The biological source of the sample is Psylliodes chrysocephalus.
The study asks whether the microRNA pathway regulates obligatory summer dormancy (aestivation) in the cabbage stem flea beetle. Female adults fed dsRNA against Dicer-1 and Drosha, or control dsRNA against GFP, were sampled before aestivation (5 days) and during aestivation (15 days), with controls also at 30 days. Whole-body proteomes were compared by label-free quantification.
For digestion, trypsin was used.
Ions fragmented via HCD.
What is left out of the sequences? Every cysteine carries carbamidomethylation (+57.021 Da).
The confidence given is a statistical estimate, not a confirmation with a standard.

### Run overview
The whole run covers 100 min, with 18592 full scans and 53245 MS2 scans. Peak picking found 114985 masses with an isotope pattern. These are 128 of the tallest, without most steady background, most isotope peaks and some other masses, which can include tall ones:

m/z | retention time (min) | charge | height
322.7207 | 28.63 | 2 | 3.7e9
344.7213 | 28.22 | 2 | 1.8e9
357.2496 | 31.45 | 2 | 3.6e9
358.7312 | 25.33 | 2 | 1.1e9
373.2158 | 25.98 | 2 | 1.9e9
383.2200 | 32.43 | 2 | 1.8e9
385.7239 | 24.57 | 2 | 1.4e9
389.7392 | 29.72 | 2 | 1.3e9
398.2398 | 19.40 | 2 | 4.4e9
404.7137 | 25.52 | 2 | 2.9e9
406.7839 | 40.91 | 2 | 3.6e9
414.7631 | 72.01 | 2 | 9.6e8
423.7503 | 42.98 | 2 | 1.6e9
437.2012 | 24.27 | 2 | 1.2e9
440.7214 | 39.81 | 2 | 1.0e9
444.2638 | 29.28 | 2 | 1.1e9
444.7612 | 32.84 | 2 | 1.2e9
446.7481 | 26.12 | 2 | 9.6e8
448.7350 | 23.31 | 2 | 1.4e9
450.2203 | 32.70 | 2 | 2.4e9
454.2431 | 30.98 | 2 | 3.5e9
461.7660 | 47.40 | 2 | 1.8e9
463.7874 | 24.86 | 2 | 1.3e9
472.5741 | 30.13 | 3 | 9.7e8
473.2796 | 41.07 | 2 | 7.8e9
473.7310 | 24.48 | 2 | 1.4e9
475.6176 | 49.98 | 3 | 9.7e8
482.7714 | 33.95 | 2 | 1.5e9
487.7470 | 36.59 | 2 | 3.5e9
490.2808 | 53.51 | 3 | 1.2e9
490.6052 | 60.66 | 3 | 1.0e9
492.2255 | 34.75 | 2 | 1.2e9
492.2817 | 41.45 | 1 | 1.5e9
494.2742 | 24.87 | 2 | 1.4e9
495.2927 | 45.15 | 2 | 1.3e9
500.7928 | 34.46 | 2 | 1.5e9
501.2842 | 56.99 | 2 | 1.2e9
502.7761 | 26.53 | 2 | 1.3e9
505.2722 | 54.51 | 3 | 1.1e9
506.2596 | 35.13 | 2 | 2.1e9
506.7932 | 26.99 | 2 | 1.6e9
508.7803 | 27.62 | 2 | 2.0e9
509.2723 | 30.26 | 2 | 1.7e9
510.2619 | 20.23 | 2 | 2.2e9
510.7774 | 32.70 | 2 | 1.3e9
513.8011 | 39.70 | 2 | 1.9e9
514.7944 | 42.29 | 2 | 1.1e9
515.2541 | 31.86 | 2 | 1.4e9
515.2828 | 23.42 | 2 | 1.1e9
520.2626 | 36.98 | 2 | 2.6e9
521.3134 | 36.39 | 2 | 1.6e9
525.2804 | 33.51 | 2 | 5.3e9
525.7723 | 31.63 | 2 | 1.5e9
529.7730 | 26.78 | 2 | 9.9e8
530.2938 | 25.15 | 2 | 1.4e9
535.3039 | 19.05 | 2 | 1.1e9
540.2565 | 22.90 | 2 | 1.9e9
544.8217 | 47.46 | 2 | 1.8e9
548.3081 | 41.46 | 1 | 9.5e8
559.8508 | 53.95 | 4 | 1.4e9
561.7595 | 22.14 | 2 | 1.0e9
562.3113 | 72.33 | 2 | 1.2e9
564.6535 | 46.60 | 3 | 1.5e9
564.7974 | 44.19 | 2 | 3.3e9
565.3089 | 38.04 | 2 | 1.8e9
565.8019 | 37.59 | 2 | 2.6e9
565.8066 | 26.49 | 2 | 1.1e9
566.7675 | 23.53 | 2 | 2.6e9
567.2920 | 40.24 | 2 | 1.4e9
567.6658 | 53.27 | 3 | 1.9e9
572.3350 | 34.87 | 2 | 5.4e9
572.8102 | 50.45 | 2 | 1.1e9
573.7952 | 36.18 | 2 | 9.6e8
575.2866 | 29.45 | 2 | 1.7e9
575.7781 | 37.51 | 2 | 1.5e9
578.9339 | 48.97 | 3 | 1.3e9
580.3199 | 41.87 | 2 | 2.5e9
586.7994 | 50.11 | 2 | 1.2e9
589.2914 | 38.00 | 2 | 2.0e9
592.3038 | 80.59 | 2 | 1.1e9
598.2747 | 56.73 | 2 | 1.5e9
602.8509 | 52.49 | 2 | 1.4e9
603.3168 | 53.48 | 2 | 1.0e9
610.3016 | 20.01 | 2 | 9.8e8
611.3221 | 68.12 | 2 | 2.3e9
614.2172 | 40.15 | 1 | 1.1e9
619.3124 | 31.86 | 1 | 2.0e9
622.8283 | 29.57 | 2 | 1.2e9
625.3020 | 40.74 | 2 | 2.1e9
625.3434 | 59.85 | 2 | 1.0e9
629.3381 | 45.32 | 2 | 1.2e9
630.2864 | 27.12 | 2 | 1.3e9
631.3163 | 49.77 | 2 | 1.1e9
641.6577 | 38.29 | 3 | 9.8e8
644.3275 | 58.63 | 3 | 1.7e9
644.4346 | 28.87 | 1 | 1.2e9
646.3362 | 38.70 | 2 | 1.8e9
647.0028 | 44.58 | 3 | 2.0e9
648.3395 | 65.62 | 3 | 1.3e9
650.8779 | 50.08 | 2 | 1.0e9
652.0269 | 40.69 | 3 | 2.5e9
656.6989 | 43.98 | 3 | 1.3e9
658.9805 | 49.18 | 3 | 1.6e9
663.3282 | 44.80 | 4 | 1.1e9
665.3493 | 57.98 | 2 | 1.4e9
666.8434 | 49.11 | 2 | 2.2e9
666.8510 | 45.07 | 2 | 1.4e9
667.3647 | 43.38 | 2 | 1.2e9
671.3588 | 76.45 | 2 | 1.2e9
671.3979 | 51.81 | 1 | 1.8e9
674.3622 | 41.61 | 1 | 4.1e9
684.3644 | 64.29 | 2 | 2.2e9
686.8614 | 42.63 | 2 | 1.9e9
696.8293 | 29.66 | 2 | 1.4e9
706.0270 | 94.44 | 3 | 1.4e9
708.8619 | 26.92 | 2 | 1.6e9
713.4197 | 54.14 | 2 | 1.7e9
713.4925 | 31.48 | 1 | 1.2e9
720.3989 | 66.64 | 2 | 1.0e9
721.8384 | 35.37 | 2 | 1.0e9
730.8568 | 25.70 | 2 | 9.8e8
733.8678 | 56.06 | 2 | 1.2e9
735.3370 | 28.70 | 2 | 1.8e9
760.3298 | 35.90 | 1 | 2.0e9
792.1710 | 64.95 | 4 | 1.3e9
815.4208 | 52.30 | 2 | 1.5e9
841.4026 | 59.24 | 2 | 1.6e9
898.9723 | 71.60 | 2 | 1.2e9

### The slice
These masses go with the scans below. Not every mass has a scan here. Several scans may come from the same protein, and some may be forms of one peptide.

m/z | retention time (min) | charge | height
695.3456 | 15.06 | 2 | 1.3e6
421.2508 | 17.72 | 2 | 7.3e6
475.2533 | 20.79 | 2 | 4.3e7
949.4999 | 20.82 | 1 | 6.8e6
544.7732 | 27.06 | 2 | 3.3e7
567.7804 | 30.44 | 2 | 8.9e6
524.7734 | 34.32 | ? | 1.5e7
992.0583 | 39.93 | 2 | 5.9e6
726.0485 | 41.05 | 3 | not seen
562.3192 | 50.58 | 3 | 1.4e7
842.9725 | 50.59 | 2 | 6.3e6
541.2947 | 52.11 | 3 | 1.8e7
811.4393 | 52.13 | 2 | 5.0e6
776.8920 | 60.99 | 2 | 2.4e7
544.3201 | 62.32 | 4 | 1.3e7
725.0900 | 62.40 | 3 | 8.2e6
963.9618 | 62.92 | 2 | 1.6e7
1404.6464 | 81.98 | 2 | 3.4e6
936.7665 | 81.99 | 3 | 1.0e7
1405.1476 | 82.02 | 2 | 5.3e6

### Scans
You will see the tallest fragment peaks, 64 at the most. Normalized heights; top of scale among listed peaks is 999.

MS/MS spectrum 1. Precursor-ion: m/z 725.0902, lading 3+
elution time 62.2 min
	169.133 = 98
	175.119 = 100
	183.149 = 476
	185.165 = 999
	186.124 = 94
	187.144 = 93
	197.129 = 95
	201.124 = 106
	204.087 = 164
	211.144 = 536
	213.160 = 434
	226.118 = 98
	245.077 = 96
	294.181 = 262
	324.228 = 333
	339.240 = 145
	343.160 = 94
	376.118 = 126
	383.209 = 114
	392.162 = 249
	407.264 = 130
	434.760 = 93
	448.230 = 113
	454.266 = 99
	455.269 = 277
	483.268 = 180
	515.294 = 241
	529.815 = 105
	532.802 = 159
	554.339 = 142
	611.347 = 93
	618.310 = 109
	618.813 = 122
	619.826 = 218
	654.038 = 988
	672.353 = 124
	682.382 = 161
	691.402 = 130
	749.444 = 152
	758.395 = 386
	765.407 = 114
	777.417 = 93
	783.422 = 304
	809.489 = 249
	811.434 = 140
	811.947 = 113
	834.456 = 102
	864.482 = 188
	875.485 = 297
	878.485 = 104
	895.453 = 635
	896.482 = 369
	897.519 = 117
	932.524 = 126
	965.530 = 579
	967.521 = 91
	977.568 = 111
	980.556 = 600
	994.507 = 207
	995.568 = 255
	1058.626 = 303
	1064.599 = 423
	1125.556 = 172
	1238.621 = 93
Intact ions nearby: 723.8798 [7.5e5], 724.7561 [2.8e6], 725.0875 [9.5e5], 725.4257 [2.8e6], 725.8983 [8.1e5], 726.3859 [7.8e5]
Candidates, best first:
- VLPLKDVETIVTDDKVIFK picked at isotope +1 0.99
Protein: non-specific serine/threonine protein kinase (PSYICH_LOCUS4557, A0A9P0CR31)
Labelled peaks: 185.165 a2, 213.160 b2, 294.181 y2, 324.228 internal LPL, 339.240 internal PLK, 407.264 y3, 454.266 internal PLKD, 483.268 y8^2+, 532.802 y9^2+, 654.038 y17^3+, 811.434 y14^2+, 864.482 y7, 875.485 y15^2+, 965.530 y8, 977.568 b9-H2O, 980.556 y17^2+, 995.568 b9, 1064.599 y9

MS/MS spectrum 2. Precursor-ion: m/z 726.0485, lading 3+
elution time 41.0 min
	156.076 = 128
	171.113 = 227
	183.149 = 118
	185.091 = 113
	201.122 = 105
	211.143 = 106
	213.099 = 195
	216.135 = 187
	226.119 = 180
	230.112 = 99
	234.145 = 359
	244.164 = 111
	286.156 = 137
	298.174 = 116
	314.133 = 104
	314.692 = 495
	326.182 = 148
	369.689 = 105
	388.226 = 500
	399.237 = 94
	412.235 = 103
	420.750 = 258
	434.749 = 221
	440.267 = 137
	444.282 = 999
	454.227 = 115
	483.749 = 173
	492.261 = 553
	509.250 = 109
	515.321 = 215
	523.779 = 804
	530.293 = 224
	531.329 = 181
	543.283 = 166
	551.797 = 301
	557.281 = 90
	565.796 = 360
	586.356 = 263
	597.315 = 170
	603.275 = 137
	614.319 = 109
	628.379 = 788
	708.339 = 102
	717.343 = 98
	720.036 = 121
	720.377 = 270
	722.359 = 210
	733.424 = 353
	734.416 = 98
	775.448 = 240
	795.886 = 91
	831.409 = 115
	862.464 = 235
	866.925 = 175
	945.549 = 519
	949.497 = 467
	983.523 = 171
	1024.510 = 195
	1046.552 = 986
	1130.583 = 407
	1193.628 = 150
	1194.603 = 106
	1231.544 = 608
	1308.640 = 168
Candidates, best first:
- KGESKPQIDFPSEFAAPISK 0.99
Protein: non-specific serine/threonine protein kinase (PSYICH_LOCUS4557, A0A9P0CR31)
Labelled peaks: 183.149 internal PI-CO, 185.091 internal PS, 201.122 internal IS, 211.143 internal PI, 216.135 y2-H2O, 226.119 internal PQ, 234.145 y2, 298.174 internal PIS, 314.133 internal PSE, 369.689 b7-NH3^2+, 434.749 b8^2+, 444.282 y4, 454.227 internal PQID, 483.749 b9-NH3^2+, 492.261 b9^2+, 515.321 y5, 523.779 y10^2+, 530.293 b5, 557.281 b10-NH3^2+, 565.796 b10^2+, 586.356 y6, 597.315 y11^2+, 603.275 internal PSEFAA, 614.319 b11^2+, 720.036 precursor-H2O^3+, 720.377 precursor-NH3^3+, 722.359 b13^2+, 733.424 y7, 795.886 b14^2+, 831.409 b15^2+, 862.464 y8, 866.925 b16^2+, 949.497 y9, 983.523 b9, 1024.510 y19^2+, 1046.552 y10, 1130.583 b10, 1193.628 y11, 1308.640 y12

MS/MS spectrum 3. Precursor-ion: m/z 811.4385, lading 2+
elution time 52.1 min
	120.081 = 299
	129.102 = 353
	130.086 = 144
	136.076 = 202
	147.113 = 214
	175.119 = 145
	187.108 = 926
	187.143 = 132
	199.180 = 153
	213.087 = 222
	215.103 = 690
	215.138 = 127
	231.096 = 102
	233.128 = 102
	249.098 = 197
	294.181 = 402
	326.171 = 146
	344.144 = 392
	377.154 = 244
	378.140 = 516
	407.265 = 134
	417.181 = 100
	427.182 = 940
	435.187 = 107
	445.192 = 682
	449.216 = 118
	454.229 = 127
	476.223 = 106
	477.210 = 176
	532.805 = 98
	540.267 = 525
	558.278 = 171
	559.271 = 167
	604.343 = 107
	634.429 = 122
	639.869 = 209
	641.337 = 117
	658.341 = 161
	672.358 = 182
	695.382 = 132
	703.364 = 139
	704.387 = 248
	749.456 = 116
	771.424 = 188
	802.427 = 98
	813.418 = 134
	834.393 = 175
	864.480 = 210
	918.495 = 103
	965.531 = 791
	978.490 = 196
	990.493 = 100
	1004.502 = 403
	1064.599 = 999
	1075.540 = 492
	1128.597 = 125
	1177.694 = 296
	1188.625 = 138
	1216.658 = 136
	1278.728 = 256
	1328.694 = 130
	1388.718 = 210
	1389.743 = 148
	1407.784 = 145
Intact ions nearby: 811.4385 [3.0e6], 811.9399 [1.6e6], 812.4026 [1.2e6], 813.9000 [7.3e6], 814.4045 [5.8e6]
Candidates, best first:
- DVETIVTDDKVIFK 0.99
Protein: non-specific serine/threonine protein kinase (PSYICH_LOCUS4557, A0A9P0CR31)
Labelled peaks: 120.081 F immonium, 129.102 y1-H2O, 130.086 y1-NH3, 147.113 y1, 187.108 a2, 187.143 internal TI-CO, 213.087 internal ET-H2O, 215.103 b2, 215.138 internal TI, 231.096 internal ET, 294.181 y2, 344.144 b3, 407.265 y3, 427.182 b4-H2O, 445.192 b4, 532.805 y9^2+, 540.267 b5-H2O, 558.278 b5, 634.429 y5, 639.869 y11^2+, 695.382 y12-H2O^2+, 704.387 y12^2+, 749.456 y6, 802.427 precursor-H2O^2+, 864.480 y7, 965.531 y8, 1064.599 y9, 1278.728 y11, 1328.694 b12, 1407.784 y12

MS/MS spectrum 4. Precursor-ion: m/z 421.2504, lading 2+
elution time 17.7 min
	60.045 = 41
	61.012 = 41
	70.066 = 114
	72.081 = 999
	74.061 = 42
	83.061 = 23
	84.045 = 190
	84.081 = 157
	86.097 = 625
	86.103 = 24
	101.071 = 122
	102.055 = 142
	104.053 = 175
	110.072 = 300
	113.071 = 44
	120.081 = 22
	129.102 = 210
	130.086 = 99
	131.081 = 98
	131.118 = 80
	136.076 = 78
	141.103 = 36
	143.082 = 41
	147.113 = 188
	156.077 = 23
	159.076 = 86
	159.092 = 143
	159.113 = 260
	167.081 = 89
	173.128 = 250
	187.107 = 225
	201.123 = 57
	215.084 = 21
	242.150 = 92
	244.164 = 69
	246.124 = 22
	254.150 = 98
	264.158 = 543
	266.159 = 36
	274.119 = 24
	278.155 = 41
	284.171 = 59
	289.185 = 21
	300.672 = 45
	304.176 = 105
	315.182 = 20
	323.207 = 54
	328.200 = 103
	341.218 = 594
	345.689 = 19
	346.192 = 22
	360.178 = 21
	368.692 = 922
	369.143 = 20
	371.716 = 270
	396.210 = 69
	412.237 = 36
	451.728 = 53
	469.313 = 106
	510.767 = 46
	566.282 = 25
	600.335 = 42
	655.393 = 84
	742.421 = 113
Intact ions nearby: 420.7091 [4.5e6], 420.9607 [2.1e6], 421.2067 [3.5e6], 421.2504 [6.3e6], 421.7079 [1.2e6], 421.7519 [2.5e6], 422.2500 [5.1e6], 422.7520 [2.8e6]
Candidates, best first:
- VSWKPPK 0.99
Protein: non-specific serine/threonine protein kinase (PSYICH_LOCUS4557, A0A9P0CR31)
Labelled peaks: 60.045 S immonium, 70.066 P immonium, 72.081 V immonium, 84.081 K-NH3 immonium, 129.102 y1-H2O, 130.086 y1-NH3, 147.113 y1, 159.092 W immonium, 159.113 a2, 187.107 b2, 244.164 y2, 323.207 y3-H2O, 328.200 y5^2+, 341.218 y3, 371.716 y6^2+, 412.237 internal WKP, 469.313 y4, 655.393 y5, 742.421 y6

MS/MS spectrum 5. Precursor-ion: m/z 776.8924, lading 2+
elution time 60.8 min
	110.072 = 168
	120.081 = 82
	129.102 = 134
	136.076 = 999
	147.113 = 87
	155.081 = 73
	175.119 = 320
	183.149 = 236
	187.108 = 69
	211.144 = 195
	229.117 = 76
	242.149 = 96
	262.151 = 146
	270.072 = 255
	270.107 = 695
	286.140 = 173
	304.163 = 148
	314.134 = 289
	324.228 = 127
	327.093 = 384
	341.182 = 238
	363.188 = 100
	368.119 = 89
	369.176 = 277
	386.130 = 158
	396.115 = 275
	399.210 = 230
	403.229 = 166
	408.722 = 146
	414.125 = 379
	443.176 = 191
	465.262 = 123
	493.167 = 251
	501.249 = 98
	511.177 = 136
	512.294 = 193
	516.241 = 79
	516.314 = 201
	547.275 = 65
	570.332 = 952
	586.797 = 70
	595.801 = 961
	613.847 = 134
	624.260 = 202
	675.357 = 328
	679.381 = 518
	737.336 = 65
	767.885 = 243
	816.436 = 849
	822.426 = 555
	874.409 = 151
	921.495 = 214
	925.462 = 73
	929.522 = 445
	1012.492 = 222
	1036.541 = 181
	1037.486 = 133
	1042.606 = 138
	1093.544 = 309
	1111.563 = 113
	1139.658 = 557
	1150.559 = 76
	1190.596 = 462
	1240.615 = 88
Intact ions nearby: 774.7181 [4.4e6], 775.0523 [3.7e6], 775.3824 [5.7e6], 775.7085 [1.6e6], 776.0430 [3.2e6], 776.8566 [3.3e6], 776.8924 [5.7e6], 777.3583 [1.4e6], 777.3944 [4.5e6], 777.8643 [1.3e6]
Candidates, best first:
- DN[-17.0265]GGSPLLHYIVER 0.70
Protein: non-specific serine/threonine protein kinase (PSYICH_LOCUS4557, A0A9P0CR31), if the peptide is right
Labelled peaks: 110.072 H immonium, 136.076 Y immonium, 175.119 y1, 183.149 internal PL-CO, 211.144 internal PL, 229.117 internal VE, 270.072 b3, 304.163 y2, 324.228 internal PLL, 327.093 b4, 386.130 a5, 396.115 b5-H2O, 403.229 y3, 414.125 b5, 465.262 y7^2+, 493.167 b6-H2O, 511.177 b6, 516.314 y4, 570.332 y9^2+, 613.847 y10^2+, 624.260 b7, 679.381 y5, 767.885 precursor-H2O^2+, 816.436 y6, 874.409 b9, 929.522 y7, 1042.606 y8, 1139.658 y9, 1150.559 b11

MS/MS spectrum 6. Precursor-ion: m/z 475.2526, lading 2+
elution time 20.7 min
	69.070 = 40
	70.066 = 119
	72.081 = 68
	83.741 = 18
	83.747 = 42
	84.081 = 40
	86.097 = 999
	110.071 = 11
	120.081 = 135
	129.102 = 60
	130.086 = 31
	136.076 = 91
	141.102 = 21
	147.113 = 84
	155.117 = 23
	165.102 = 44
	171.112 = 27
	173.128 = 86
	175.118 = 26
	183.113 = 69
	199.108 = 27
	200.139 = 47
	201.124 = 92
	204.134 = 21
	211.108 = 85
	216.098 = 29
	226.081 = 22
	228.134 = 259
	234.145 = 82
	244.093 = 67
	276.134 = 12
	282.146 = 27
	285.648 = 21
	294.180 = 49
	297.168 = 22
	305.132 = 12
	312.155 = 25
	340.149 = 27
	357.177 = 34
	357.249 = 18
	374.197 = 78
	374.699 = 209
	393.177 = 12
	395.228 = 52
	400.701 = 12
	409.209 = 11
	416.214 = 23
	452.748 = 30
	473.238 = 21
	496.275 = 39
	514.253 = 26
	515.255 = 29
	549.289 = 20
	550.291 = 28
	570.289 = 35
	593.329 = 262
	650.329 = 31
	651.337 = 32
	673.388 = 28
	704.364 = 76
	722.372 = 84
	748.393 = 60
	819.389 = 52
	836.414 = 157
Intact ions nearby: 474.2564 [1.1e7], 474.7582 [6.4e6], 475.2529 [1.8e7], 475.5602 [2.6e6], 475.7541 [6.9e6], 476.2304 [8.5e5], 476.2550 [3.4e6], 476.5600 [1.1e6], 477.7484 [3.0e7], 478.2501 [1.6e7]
Candidates, best first:
- INEPTTFK 0.99
Protein: non-specific serine/threonine protein kinase (PSYICH_LOCUS4557, A0A9P0CR31)
Labelled peaks: 70.066 P immonium, 84.081 K-NH3 immonium, 86.097 L/I immonium, 120.081 F immonium, 129.102 y1-H2O, 130.086 y1-NH3, 147.113 y1, 171.112 internal PT-CO, 199.108 internal PT, 200.139 a2, 211.108 b2-NH3, 216.098 internal NE-CO, 226.081 internal NE-H2O, 228.134 b2, 244.093 internal NE, 294.180 y2, 297.168 y5^2+, 340.149 b3-NH3, 357.177 b3, 395.228 y3, 496.275 y4, 593.329 y5, 704.364 y6-H2O, 722.372 y6, 819.389 y7-NH3, 836.414 y7

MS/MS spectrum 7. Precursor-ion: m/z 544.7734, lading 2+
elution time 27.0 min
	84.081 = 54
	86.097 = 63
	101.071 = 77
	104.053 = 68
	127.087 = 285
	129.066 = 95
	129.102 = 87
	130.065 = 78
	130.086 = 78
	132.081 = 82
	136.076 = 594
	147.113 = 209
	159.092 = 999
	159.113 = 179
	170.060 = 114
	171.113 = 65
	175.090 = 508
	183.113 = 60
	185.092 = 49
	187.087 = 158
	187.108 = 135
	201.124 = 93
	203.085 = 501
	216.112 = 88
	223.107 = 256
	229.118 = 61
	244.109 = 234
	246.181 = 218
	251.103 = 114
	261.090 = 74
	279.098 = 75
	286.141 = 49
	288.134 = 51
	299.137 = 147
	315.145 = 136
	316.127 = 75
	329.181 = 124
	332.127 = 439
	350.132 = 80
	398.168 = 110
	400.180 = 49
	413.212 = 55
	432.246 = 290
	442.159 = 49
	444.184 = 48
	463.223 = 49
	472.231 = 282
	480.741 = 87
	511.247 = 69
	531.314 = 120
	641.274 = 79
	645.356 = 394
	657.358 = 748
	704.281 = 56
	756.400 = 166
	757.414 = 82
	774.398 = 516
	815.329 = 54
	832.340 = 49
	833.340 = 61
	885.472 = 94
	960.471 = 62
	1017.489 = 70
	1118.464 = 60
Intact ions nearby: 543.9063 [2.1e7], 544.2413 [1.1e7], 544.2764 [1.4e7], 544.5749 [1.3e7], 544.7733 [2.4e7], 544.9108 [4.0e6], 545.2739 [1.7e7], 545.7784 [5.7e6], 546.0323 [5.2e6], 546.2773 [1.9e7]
Candidates, best first:
- AGWENVGEVK 0.99
Protein: non-specific serine/threonine protein kinase (PSYICH_LOCUS4557, A0A9P0CR31)
Labelled peaks: 84.081 K-NH3 immonium, 101.071 a2, 129.066 b2, 129.102 y1-H2O, 130.086 y1-NH3, 147.113 y1, 159.092 W immonium, 246.181 y2, 286.141 internal VGE, 315.145 b3, 400.180 internal ENVG, 432.246 y4, 444.184 b4, 472.231 y8-NH3^2+, 480.741 y8^2+, 531.314 y5, 645.356 y6, 774.398 y7, 960.471 y8, 1017.489 y9

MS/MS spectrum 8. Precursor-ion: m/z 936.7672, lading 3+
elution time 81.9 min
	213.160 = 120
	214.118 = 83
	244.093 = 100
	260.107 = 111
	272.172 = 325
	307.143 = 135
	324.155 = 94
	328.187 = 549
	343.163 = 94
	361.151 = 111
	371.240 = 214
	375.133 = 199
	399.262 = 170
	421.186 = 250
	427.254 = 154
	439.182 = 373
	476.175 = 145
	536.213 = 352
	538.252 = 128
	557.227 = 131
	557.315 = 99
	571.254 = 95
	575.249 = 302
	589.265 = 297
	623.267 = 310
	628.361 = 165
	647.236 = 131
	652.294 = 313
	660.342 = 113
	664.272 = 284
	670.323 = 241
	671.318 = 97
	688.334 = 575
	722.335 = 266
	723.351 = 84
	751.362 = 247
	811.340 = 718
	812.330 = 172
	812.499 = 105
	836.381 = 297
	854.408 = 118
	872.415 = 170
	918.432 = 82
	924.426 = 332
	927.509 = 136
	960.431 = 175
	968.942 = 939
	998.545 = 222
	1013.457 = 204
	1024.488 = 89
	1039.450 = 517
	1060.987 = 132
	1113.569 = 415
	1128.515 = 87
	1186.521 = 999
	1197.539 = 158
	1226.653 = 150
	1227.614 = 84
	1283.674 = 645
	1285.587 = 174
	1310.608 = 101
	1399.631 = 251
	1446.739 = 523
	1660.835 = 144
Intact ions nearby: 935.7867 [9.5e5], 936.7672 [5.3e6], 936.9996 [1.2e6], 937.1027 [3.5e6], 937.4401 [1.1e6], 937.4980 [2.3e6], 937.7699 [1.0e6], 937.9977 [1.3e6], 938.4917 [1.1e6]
Candidates, best first:
- ITMQDVPSPPEDVNVFDIFQDNCK 0.99
Protein: non-specific serine/threonine protein kinase (PSYICH_LOCUS4557, A0A9P0CR31)
Labelled peaks: 214.118 internal VN, 244.093 internal QD, 260.107 internal MQ, 307.143 y2, 324.155 internal PPE, 343.163 internal QDV, 375.133 internal MQD, 421.186 y3, 439.182 internal PPED, 536.213 y4, 538.252 internal PPEDV, 571.254 b5-H2O, 589.265 b5, 623.267 internal PSPPED, 652.294 internal PPEDVN, 660.342 a6, 664.272 y5, 670.323 b6-H2O, 688.334 b6, 811.340 y6, 854.408 b8-H2O, 872.415 b8, 924.426 y7, 960.431 y16-NH3^2+, 968.942 y16^2+, 1039.450 y8, 1060.987 y18^2+, 1186.521 y9, 1285.587 y10, 1399.631 y11

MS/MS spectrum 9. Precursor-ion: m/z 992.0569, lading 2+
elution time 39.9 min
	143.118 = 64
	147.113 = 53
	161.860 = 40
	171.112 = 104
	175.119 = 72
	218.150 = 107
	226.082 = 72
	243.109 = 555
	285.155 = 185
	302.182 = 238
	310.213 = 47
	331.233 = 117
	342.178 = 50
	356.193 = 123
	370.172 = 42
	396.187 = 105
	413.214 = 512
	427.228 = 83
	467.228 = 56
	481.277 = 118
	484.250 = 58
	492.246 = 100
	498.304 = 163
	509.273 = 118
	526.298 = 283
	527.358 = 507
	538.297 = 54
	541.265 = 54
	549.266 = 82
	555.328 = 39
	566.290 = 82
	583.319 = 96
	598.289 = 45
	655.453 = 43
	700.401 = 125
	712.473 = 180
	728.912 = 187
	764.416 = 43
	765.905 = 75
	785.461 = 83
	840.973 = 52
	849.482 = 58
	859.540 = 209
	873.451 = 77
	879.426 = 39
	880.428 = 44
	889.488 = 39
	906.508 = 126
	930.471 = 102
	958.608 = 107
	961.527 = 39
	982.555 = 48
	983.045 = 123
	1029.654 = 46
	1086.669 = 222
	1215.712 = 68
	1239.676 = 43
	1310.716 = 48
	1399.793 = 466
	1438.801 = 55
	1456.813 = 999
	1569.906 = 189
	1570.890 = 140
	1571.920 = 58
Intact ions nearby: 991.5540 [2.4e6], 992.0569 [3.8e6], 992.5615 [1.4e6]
Candidates, best first:
- AVNQLGPSEGAVFGKPVLAK picked at isotope +1 0.99
Protein: non-specific serine/threonine protein kinase (PSYICH_LOCUS4557, A0A9P0CR31)
Labelled peaks: 143.118 a2, 147.113 y1, 171.112 b2, 218.150 y2, 243.109 internal NQ, 285.155 b3, 310.213 internal PVL, 331.233 y3, 342.178 internal VNQ, 356.193 internal NQL, 396.187 b4-NH3, 413.214 b4, 498.304 a5, 509.273 b5-NH3, 526.298 b5, 527.358 y5, 541.265 internal PSEGAV, 555.328 a6, 566.290 b6-NH3, 583.319 b6, 655.453 y6, 700.401 y14^2+, 712.473 y7, 728.912 y15^2+, 785.461 y16^2+, 840.973 y17-NH3^2+, 849.482 y17^2+, 859.540 y8, 879.426 b9-NH3, 880.428 b9-NH3 isotope, 906.508 y18^2+, 958.608 y9, 982.555 precursor-H2O^2+, 983.045 precursor-NH3^2+, 1029.654 y10, 1086.669 y11, 1215.712 y12, 1399.793 y14, 1438.801 y15-H2O, 1456.813 y15, 1569.906 y16

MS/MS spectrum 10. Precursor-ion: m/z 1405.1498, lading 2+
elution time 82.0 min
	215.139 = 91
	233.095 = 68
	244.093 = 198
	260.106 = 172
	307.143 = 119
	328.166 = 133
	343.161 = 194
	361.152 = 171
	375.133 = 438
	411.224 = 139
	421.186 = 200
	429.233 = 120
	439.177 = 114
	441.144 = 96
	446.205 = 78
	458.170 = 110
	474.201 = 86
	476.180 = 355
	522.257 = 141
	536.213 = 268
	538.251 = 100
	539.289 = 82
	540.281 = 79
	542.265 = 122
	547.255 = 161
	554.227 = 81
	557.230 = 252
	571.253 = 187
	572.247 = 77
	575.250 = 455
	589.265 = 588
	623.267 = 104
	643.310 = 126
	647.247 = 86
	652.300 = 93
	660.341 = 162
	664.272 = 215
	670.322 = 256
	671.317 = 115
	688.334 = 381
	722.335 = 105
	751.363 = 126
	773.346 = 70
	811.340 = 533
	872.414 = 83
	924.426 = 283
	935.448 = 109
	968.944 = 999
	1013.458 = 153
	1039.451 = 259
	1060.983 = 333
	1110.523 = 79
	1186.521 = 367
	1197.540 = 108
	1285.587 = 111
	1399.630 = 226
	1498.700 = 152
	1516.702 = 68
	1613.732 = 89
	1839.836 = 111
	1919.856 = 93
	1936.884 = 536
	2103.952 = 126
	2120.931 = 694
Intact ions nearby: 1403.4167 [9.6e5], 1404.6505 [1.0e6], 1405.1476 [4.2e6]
Candidates, best first:
- ITMQDVPSPPEDVNVFDIFQDNCK picked at isotope +1 0.99
Protein: non-specific serine/threonine protein kinase (PSYICH_LOCUS4557, A0A9P0CR31)
Labelled peaks: 215.139 b2, 233.095 internal TM, 244.093 internal QD, 260.106 internal MQ, 307.143 y2, 328.166 b3-H2O, 343.161 internal QDV, 361.152 internal TMQ, 375.133 internal MQD, 421.186 y3, 474.201 internal MQDV, 476.180 internal TMQD, 536.213 y4, 538.251 internal PPEDV, 571.253 b5-H2O, 589.265 b5, 623.267 internal PSPPED, 647.247 y5-NH3, 660.341 a6, 664.272 y5, 670.322 b6-H2O, 688.334 b6, 811.340 y6, 872.414 b8, 924.426 y7, 968.944 y16^2+, 1039.451 y8, 1060.983 y18^2+, 1110.523 y19^2+, 1186.521 y9, 1285.587 y10, 1399.630 y11, 1498.700 y12, 1613.732 y13, 1839.836 y15, 1919.856 y16-NH3, 1936.884 y16

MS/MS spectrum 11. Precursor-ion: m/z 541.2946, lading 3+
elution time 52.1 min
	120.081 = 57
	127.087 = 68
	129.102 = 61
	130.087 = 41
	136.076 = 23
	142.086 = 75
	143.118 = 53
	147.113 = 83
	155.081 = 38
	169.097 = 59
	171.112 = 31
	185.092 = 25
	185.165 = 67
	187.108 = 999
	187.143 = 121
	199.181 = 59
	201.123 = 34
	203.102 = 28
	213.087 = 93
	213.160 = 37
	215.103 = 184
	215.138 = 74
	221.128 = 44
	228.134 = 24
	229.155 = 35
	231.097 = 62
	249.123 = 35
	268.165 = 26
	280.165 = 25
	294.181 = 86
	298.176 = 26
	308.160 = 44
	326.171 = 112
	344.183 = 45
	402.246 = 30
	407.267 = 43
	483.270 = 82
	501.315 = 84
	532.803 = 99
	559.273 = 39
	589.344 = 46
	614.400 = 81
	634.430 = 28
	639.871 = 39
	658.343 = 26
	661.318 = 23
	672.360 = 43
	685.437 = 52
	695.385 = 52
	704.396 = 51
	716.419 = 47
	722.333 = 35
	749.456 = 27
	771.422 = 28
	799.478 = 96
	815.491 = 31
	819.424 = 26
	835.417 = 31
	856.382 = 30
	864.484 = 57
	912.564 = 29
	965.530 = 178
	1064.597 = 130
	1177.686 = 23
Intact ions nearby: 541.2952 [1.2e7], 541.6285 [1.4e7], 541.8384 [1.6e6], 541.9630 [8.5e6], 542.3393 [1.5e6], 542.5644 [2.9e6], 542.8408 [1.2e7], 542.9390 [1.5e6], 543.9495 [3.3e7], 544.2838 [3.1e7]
The same neutral mass as scan 3, at another charge and at about the same time. Recurring here: that scan's y5, y6, y7, y8, y9, y9^2+, y11^2+ and y12^2+.
Candidates, best first:
- DVETIVTDDKVIFK 0.99
Protein: non-specific serine/threonine protein kinase (PSYICH_LOCUS4557, A0A9P0CR31)
Labelled peaks: 120.081 F immonium, 129.102 y1-H2O, 130.087 y1-NH3, 147.113 y1, 185.165 internal IV-CO, 187.108 a2, 187.143 internal TI-CO, 201.123 internal VT, 203.102 internal ET-CO, 213.087 internal ET-H2O, 213.160 internal IV, 215.103 b2, 215.138 internal TI, 231.097 internal ET, 294.181 y2, 326.171 internal ETI-H2O, 344.183 internal ETI, 407.267 y3, 483.270 y8^2+, 532.803 y9^2+, 589.344 y10^2+, 634.430 y5, 639.871 y11^2+, 695.385 y12-H2O^2+, 704.396 y12^2+, 749.456 y6, 864.484 y7, 965.530 y8, 1064.597 y9, 1177.686 y10

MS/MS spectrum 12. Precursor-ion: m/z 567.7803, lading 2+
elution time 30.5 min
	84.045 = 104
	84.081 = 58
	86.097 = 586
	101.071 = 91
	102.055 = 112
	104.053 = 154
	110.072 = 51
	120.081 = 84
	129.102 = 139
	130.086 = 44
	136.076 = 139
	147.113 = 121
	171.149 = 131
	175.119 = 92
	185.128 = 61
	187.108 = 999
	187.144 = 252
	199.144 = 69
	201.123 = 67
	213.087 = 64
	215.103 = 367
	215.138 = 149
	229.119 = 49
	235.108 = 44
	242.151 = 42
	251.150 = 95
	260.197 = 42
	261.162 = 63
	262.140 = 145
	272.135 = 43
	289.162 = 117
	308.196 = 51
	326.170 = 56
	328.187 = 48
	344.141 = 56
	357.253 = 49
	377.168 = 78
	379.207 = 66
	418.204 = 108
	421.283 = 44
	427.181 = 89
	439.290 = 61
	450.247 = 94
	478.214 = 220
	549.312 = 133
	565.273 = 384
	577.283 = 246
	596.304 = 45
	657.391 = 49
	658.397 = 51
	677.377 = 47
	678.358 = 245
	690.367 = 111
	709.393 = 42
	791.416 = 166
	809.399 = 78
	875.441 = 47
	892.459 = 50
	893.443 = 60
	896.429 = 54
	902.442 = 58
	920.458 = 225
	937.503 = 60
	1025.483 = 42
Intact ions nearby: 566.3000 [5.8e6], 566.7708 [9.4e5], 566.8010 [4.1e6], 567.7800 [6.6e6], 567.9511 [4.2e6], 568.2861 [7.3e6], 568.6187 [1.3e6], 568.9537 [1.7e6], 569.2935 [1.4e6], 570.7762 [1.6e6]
Compared with scan 11, this peptide measures about 487.32 Da lighter. The peaks in common include scan 11's b2 and y1. Shifted by that mass: scan 11's y6 to 262.140 (y2 here), y7 to 377.168 (y3 here), y8 to 478.214 (y4 here), y9 to 577.283 (y5 here), y10 to 690.367 (y6 here).
Candidates, best first:
- DVETIVTDDK 0.99
Protein: non-specific serine/threonine protein kinase (PSYICH_LOCUS4557, A0A9P0CR31)
Labelled peaks: 84.045 E-H2O immonium, 84.081 K-NH3 immonium, 86.097 L/I immonium, 102.055 E immonium, 129.102 y1-H2O, 130.086 y1-NH3, 147.113 y1, 187.108 a2, 187.144 internal TI-CO, 201.123 internal VT, 215.103 b2, 215.138 internal TI, 229.119 internal VE, 262.140 y2, 344.141 b3, 377.168 y3, 427.181 b4-H2O, 478.214 y4, 577.283 y5, 690.367 y6, 791.416 y7, 902.442 y8-H2O, 920.458 y8
Another precursor seems to contribute: IHQAVQESMIFENR (3+), giving 175.119 y1, 251.150 b2, 289.162 y2, 379.207 b3, 418.204 y3, 450.247 b4, 549.312 b5, 565.273 y4, 677.377 b6, 678.358 y5, 809.399 y6, 893.443 b8, 896.429 y7

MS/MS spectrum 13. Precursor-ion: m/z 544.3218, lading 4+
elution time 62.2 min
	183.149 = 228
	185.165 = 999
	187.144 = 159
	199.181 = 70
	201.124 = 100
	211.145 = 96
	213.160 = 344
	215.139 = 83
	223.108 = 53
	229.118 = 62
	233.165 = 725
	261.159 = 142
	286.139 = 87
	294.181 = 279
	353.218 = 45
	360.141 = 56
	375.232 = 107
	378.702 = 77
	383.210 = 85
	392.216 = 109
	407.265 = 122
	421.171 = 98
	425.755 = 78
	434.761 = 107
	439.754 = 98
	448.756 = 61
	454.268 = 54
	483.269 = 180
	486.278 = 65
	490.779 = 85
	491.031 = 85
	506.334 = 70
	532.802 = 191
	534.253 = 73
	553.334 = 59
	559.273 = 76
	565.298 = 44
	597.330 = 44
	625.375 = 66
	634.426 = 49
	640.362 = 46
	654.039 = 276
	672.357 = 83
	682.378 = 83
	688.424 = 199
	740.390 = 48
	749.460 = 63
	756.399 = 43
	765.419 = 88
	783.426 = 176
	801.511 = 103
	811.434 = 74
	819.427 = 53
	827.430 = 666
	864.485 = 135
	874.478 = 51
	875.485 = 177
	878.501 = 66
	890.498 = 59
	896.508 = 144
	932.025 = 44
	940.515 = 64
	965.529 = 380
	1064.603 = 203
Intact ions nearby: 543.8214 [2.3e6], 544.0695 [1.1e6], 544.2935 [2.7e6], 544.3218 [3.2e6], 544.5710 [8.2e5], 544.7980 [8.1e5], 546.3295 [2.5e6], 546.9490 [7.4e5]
Candidates, best first:
- VLPLKDVETIVTDDKVIFK picked at isotope +2 0.99
Protein: non-specific serine/threonine protein kinase (PSYICH_LOCUS4557, A0A9P0CR31)
Labelled peaks: 183.149 internal LP-CO, 185.165 a2, 187.144 internal TI-CO, 201.124 internal VT, 211.145 internal LP, 213.160 b2, 215.139 internal TI, 229.118 internal VE, 233.165 internal IF-CO, 261.159 internal IF, 294.181 y2, 375.232 y6^2+, 407.265 y3, 454.268 internal PLKD, 483.269 y8^2+, 490.779 y17^4+, 491.031 y17^4+ isotope, 506.334 y4, 532.802 y9^2+, 553.334 internal PLKDV, 634.426 y5, 654.039 y17^3+, 682.378 internal PLKDVE, 749.460 y6, 811.434 y14^2+, 864.485 y7, 875.485 y15^2+, 932.025 y16^2+, 965.529 y8, 1064.603 y9

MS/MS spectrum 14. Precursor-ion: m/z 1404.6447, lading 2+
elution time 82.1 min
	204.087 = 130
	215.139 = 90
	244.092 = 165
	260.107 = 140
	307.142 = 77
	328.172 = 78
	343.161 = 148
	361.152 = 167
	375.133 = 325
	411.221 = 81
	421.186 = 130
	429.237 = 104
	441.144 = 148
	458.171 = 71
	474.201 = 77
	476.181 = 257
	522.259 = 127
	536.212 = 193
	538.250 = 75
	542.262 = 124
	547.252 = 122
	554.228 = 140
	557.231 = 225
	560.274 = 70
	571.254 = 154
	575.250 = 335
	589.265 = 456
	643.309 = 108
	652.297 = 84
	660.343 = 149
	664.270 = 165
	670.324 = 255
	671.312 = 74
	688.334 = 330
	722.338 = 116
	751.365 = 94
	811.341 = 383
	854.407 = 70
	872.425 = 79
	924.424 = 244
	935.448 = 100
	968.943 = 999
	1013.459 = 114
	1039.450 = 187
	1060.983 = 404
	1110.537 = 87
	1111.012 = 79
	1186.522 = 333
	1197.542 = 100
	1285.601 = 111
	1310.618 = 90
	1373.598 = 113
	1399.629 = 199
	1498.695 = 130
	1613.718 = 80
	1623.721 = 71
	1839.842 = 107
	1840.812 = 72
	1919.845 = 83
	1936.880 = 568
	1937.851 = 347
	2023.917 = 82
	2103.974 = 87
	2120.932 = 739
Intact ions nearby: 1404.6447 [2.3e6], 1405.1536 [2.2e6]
Same neutral mass as scan 8, in a different charge state and at about the same time. Shared peaks include that scan's y6, y7, y8, y9, y10, y11, y16^2+ and y18^2+.
Candidates, best first:
- ITMQDVPSPPEDVNVFDIFQDNCK 0.99
Protein: non-specific serine/threonine protein kinase (PSYICH_LOCUS4557, A0A9P0CR31)
Labelled peaks: 215.139 b2, 244.092 internal QD, 260.107 internal MQ, 307.142 y2, 328.172 b3-H2O, 343.161 internal QDV, 361.152 internal TMQ, 375.133 internal MQD, 421.186 y3, 474.201 internal MQDV, 476.181 internal TMQD, 536.212 y4, 538.250 internal PPEDV, 571.254 b5-H2O, 589.265 b5, 652.297 internal PPEDVN, 660.343 a6, 664.270 y5, 670.324 b6-H2O, 671.312 b6-NH3, 688.334 b6, 811.341 y6, 854.407 b8-H2O, 872.425 b8, 924.424 y7, 968.943 y16^2+, 1039.450 y8, 1060.983 y18^2+, 1186.522 y9, 1285.601 y10, 1399.629 y11, 1498.695 y12, 1613.718 y13, 1839.842 y15, 1919.845 y16-NH3, 1936.880 y16, 2023.917 y17, 2120.932 y18

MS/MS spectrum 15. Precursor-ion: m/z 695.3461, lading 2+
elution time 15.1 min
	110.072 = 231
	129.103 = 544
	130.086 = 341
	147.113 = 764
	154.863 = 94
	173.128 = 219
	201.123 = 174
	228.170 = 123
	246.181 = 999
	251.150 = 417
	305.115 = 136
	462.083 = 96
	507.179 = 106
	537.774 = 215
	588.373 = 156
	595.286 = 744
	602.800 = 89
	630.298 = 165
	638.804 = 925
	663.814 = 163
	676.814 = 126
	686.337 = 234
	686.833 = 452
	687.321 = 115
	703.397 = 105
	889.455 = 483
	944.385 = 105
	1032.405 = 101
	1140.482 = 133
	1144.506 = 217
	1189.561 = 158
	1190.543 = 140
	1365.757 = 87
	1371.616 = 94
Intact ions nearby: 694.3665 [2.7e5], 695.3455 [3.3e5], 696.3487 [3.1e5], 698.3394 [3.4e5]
Candidates, best first:
- LSN[+0.9840]GQGEDVKDVK 0.98
Protein: non-specific serine/threonine protein kinase (PSYICH_LOCUS4557, A0A9P0CR31)
Labelled peaks: 129.103 y1-H2O, 130.086 y1-NH3, 147.113 y1, 173.128 a2, 201.123 b2, 228.170 y2-H2O, 246.181 y2, 537.774 y10^2+, 588.373 y5, 595.286 y11^2+, 630.298 y12-NH3^2+, 638.804 y12^2+, 686.337 precursor-H2O^2+, 686.833 precursor-NH3^2+, 703.397 y6, 889.455 y8, 1144.506 b11, 1189.561 y11

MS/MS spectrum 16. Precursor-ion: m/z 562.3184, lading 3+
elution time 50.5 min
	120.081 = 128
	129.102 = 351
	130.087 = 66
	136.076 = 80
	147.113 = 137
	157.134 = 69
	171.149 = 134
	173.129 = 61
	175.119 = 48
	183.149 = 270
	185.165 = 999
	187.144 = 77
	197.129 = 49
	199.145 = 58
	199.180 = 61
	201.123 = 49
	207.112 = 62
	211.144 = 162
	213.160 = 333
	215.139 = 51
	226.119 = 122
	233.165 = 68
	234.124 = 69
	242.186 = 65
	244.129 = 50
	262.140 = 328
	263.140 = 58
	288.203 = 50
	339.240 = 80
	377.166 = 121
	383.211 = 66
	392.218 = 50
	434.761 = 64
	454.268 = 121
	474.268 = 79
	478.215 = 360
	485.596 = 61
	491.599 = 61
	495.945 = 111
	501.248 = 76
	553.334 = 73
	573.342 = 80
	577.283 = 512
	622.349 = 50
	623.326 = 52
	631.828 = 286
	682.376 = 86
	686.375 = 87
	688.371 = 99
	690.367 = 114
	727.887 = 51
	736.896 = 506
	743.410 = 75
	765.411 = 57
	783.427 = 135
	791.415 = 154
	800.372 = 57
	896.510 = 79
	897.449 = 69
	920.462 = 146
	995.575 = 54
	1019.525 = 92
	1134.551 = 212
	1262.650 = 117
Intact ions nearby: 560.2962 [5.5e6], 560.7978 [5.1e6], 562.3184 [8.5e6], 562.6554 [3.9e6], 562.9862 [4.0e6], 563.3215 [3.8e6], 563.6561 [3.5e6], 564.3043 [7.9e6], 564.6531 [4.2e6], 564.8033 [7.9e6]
Against scan 12, the neutral mass is about 550.39 Da heavier. Shared peaks include that scan's y1, y2, y3, y4, y5, y6, y7 and y8.
Candidates, best first:
- VLPLKDVETIVTDDK 0.99
Protein: non-specific serine/threonine protein kinase (PSYICH_LOCUS4557, A0A9P0CR31)
Labelled peaks: 129.102 y1-H2O, 130.087 y1-NH3, 147.113 y1, 173.129 internal VT-CO, 183.149 internal LP-CO, 185.165 a2, 187.144 internal TI-CO, 197.129 internal TI-H2O, 201.123 internal VT, 211.144 internal LP, 213.160 b2, 215.139 internal TI, 242.186 internal LK, 244.129 y2-H2O, 262.140 y2, 339.240 internal PLK, 377.166 y3, 454.268 internal PLKD, 478.215 y4, 491.599 y13^3+, 553.334 internal PLKDV, 577.283 y5, 631.828 y11^2+, 682.376 internal PLKDVE, 688.371 y12^2+, 690.367 y6, 727.887 y13-H2O^2+, 736.896 y13^2+, 791.415 y7, 920.462 y8, 995.575 b9, 1019.525 y9, 1134.551 y10, 1262.650 y11

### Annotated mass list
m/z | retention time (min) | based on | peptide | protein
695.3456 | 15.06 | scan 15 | LSN[+0.9840]GQGEDVKDVK | non-specific serine/threonine protein kinase (A0A9P0CR31)
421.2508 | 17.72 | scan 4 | VSWKPPK | non-specific serine/threonine protein kinase (A0A9P0CR31)
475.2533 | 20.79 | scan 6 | INEPTTFK | non-specific serine/threonine protein kinase (A0A9P0CR31)
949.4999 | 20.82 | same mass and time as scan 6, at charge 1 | INEPTTFK | non-specific serine/threonine protein kinase (A0A9P0CR31)
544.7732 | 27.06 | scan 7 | AGWENVGEVK | non-specific serine/threonine protein kinase (A0A9P0CR31)
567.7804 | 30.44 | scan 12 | DVETIVTDDK | non-specific serine/threonine protein kinase (A0A9P0CR31)
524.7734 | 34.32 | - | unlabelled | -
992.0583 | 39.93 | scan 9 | AVNQLGPSEGAVFGKPVLAK picked at isotope +1 | non-specific serine/threonine protein kinase (A0A9P0CR31)
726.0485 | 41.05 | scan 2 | KGESKPQIDFPSEFAAPISK | non-specific serine/threonine protein kinase (A0A9P0CR31)
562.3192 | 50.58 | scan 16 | VLPLKDVETIVTDDK | non-specific serine/threonine protein kinase (A0A9P0CR31)
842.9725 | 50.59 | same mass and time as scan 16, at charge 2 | VLPLKDVETIVTDDK | non-specific serine/threonine protein kinase (A0A9P0CR31)
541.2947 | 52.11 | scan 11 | DVETIVTDDKVIFK | non-specific serine/threonine protein kinase (A0A9P0CR31)
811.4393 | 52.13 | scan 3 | DVETIVTDDKVIFK | non-specific serine/threonine protein kinase (A0A9P0CR31)
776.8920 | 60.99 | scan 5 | DN[-17.0265]GGSPLLHYIVER (uncertain) | non-specific serine/threonine protein kinase (A0A9P0CR31), if the peptide is right
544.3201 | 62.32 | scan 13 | VLPLKDVETIVTDDKVIFK picked at isotope +2 | non-specific serine/threonine protein kinase (A0A9P0CR31)
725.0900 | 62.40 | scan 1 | VLPLKDVETIVTDDKVIFK picked at isotope +1 | non-specific serine/threonine protein kinase (A0A9P0CR31)
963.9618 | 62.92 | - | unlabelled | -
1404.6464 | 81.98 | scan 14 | ITMQDVPSPPEDVNVFDIFQDNCK | non-specific serine/threonine protein kinase (A0A9P0CR31)
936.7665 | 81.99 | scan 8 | ITMQDVPSPPEDVNVFDIFQDNCK | non-specific serine/threonine protein kinase (A0A9P0CR31)
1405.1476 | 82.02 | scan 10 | ITMQDVPSPPEDVNVFDIFQDNCK picked at isotope +1 | non-specific serine/threonine protein kinase (A0A9P0CR31)

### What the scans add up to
- Scans 1, 2, 3, 4, 6, 7, 8, 9, 10, 11, 12, 13, 14, 15 and 16: 11 peptides of non-specific serine/threonine protein kinase (PSYICH_LOCUS4557, A0A9P0CR31). These scans cover residues 1964-1983, 2011-2029, 2045-2088, 2109-2126 and 2142-2161 of its 8904 residues. Scan 5 may belong here too.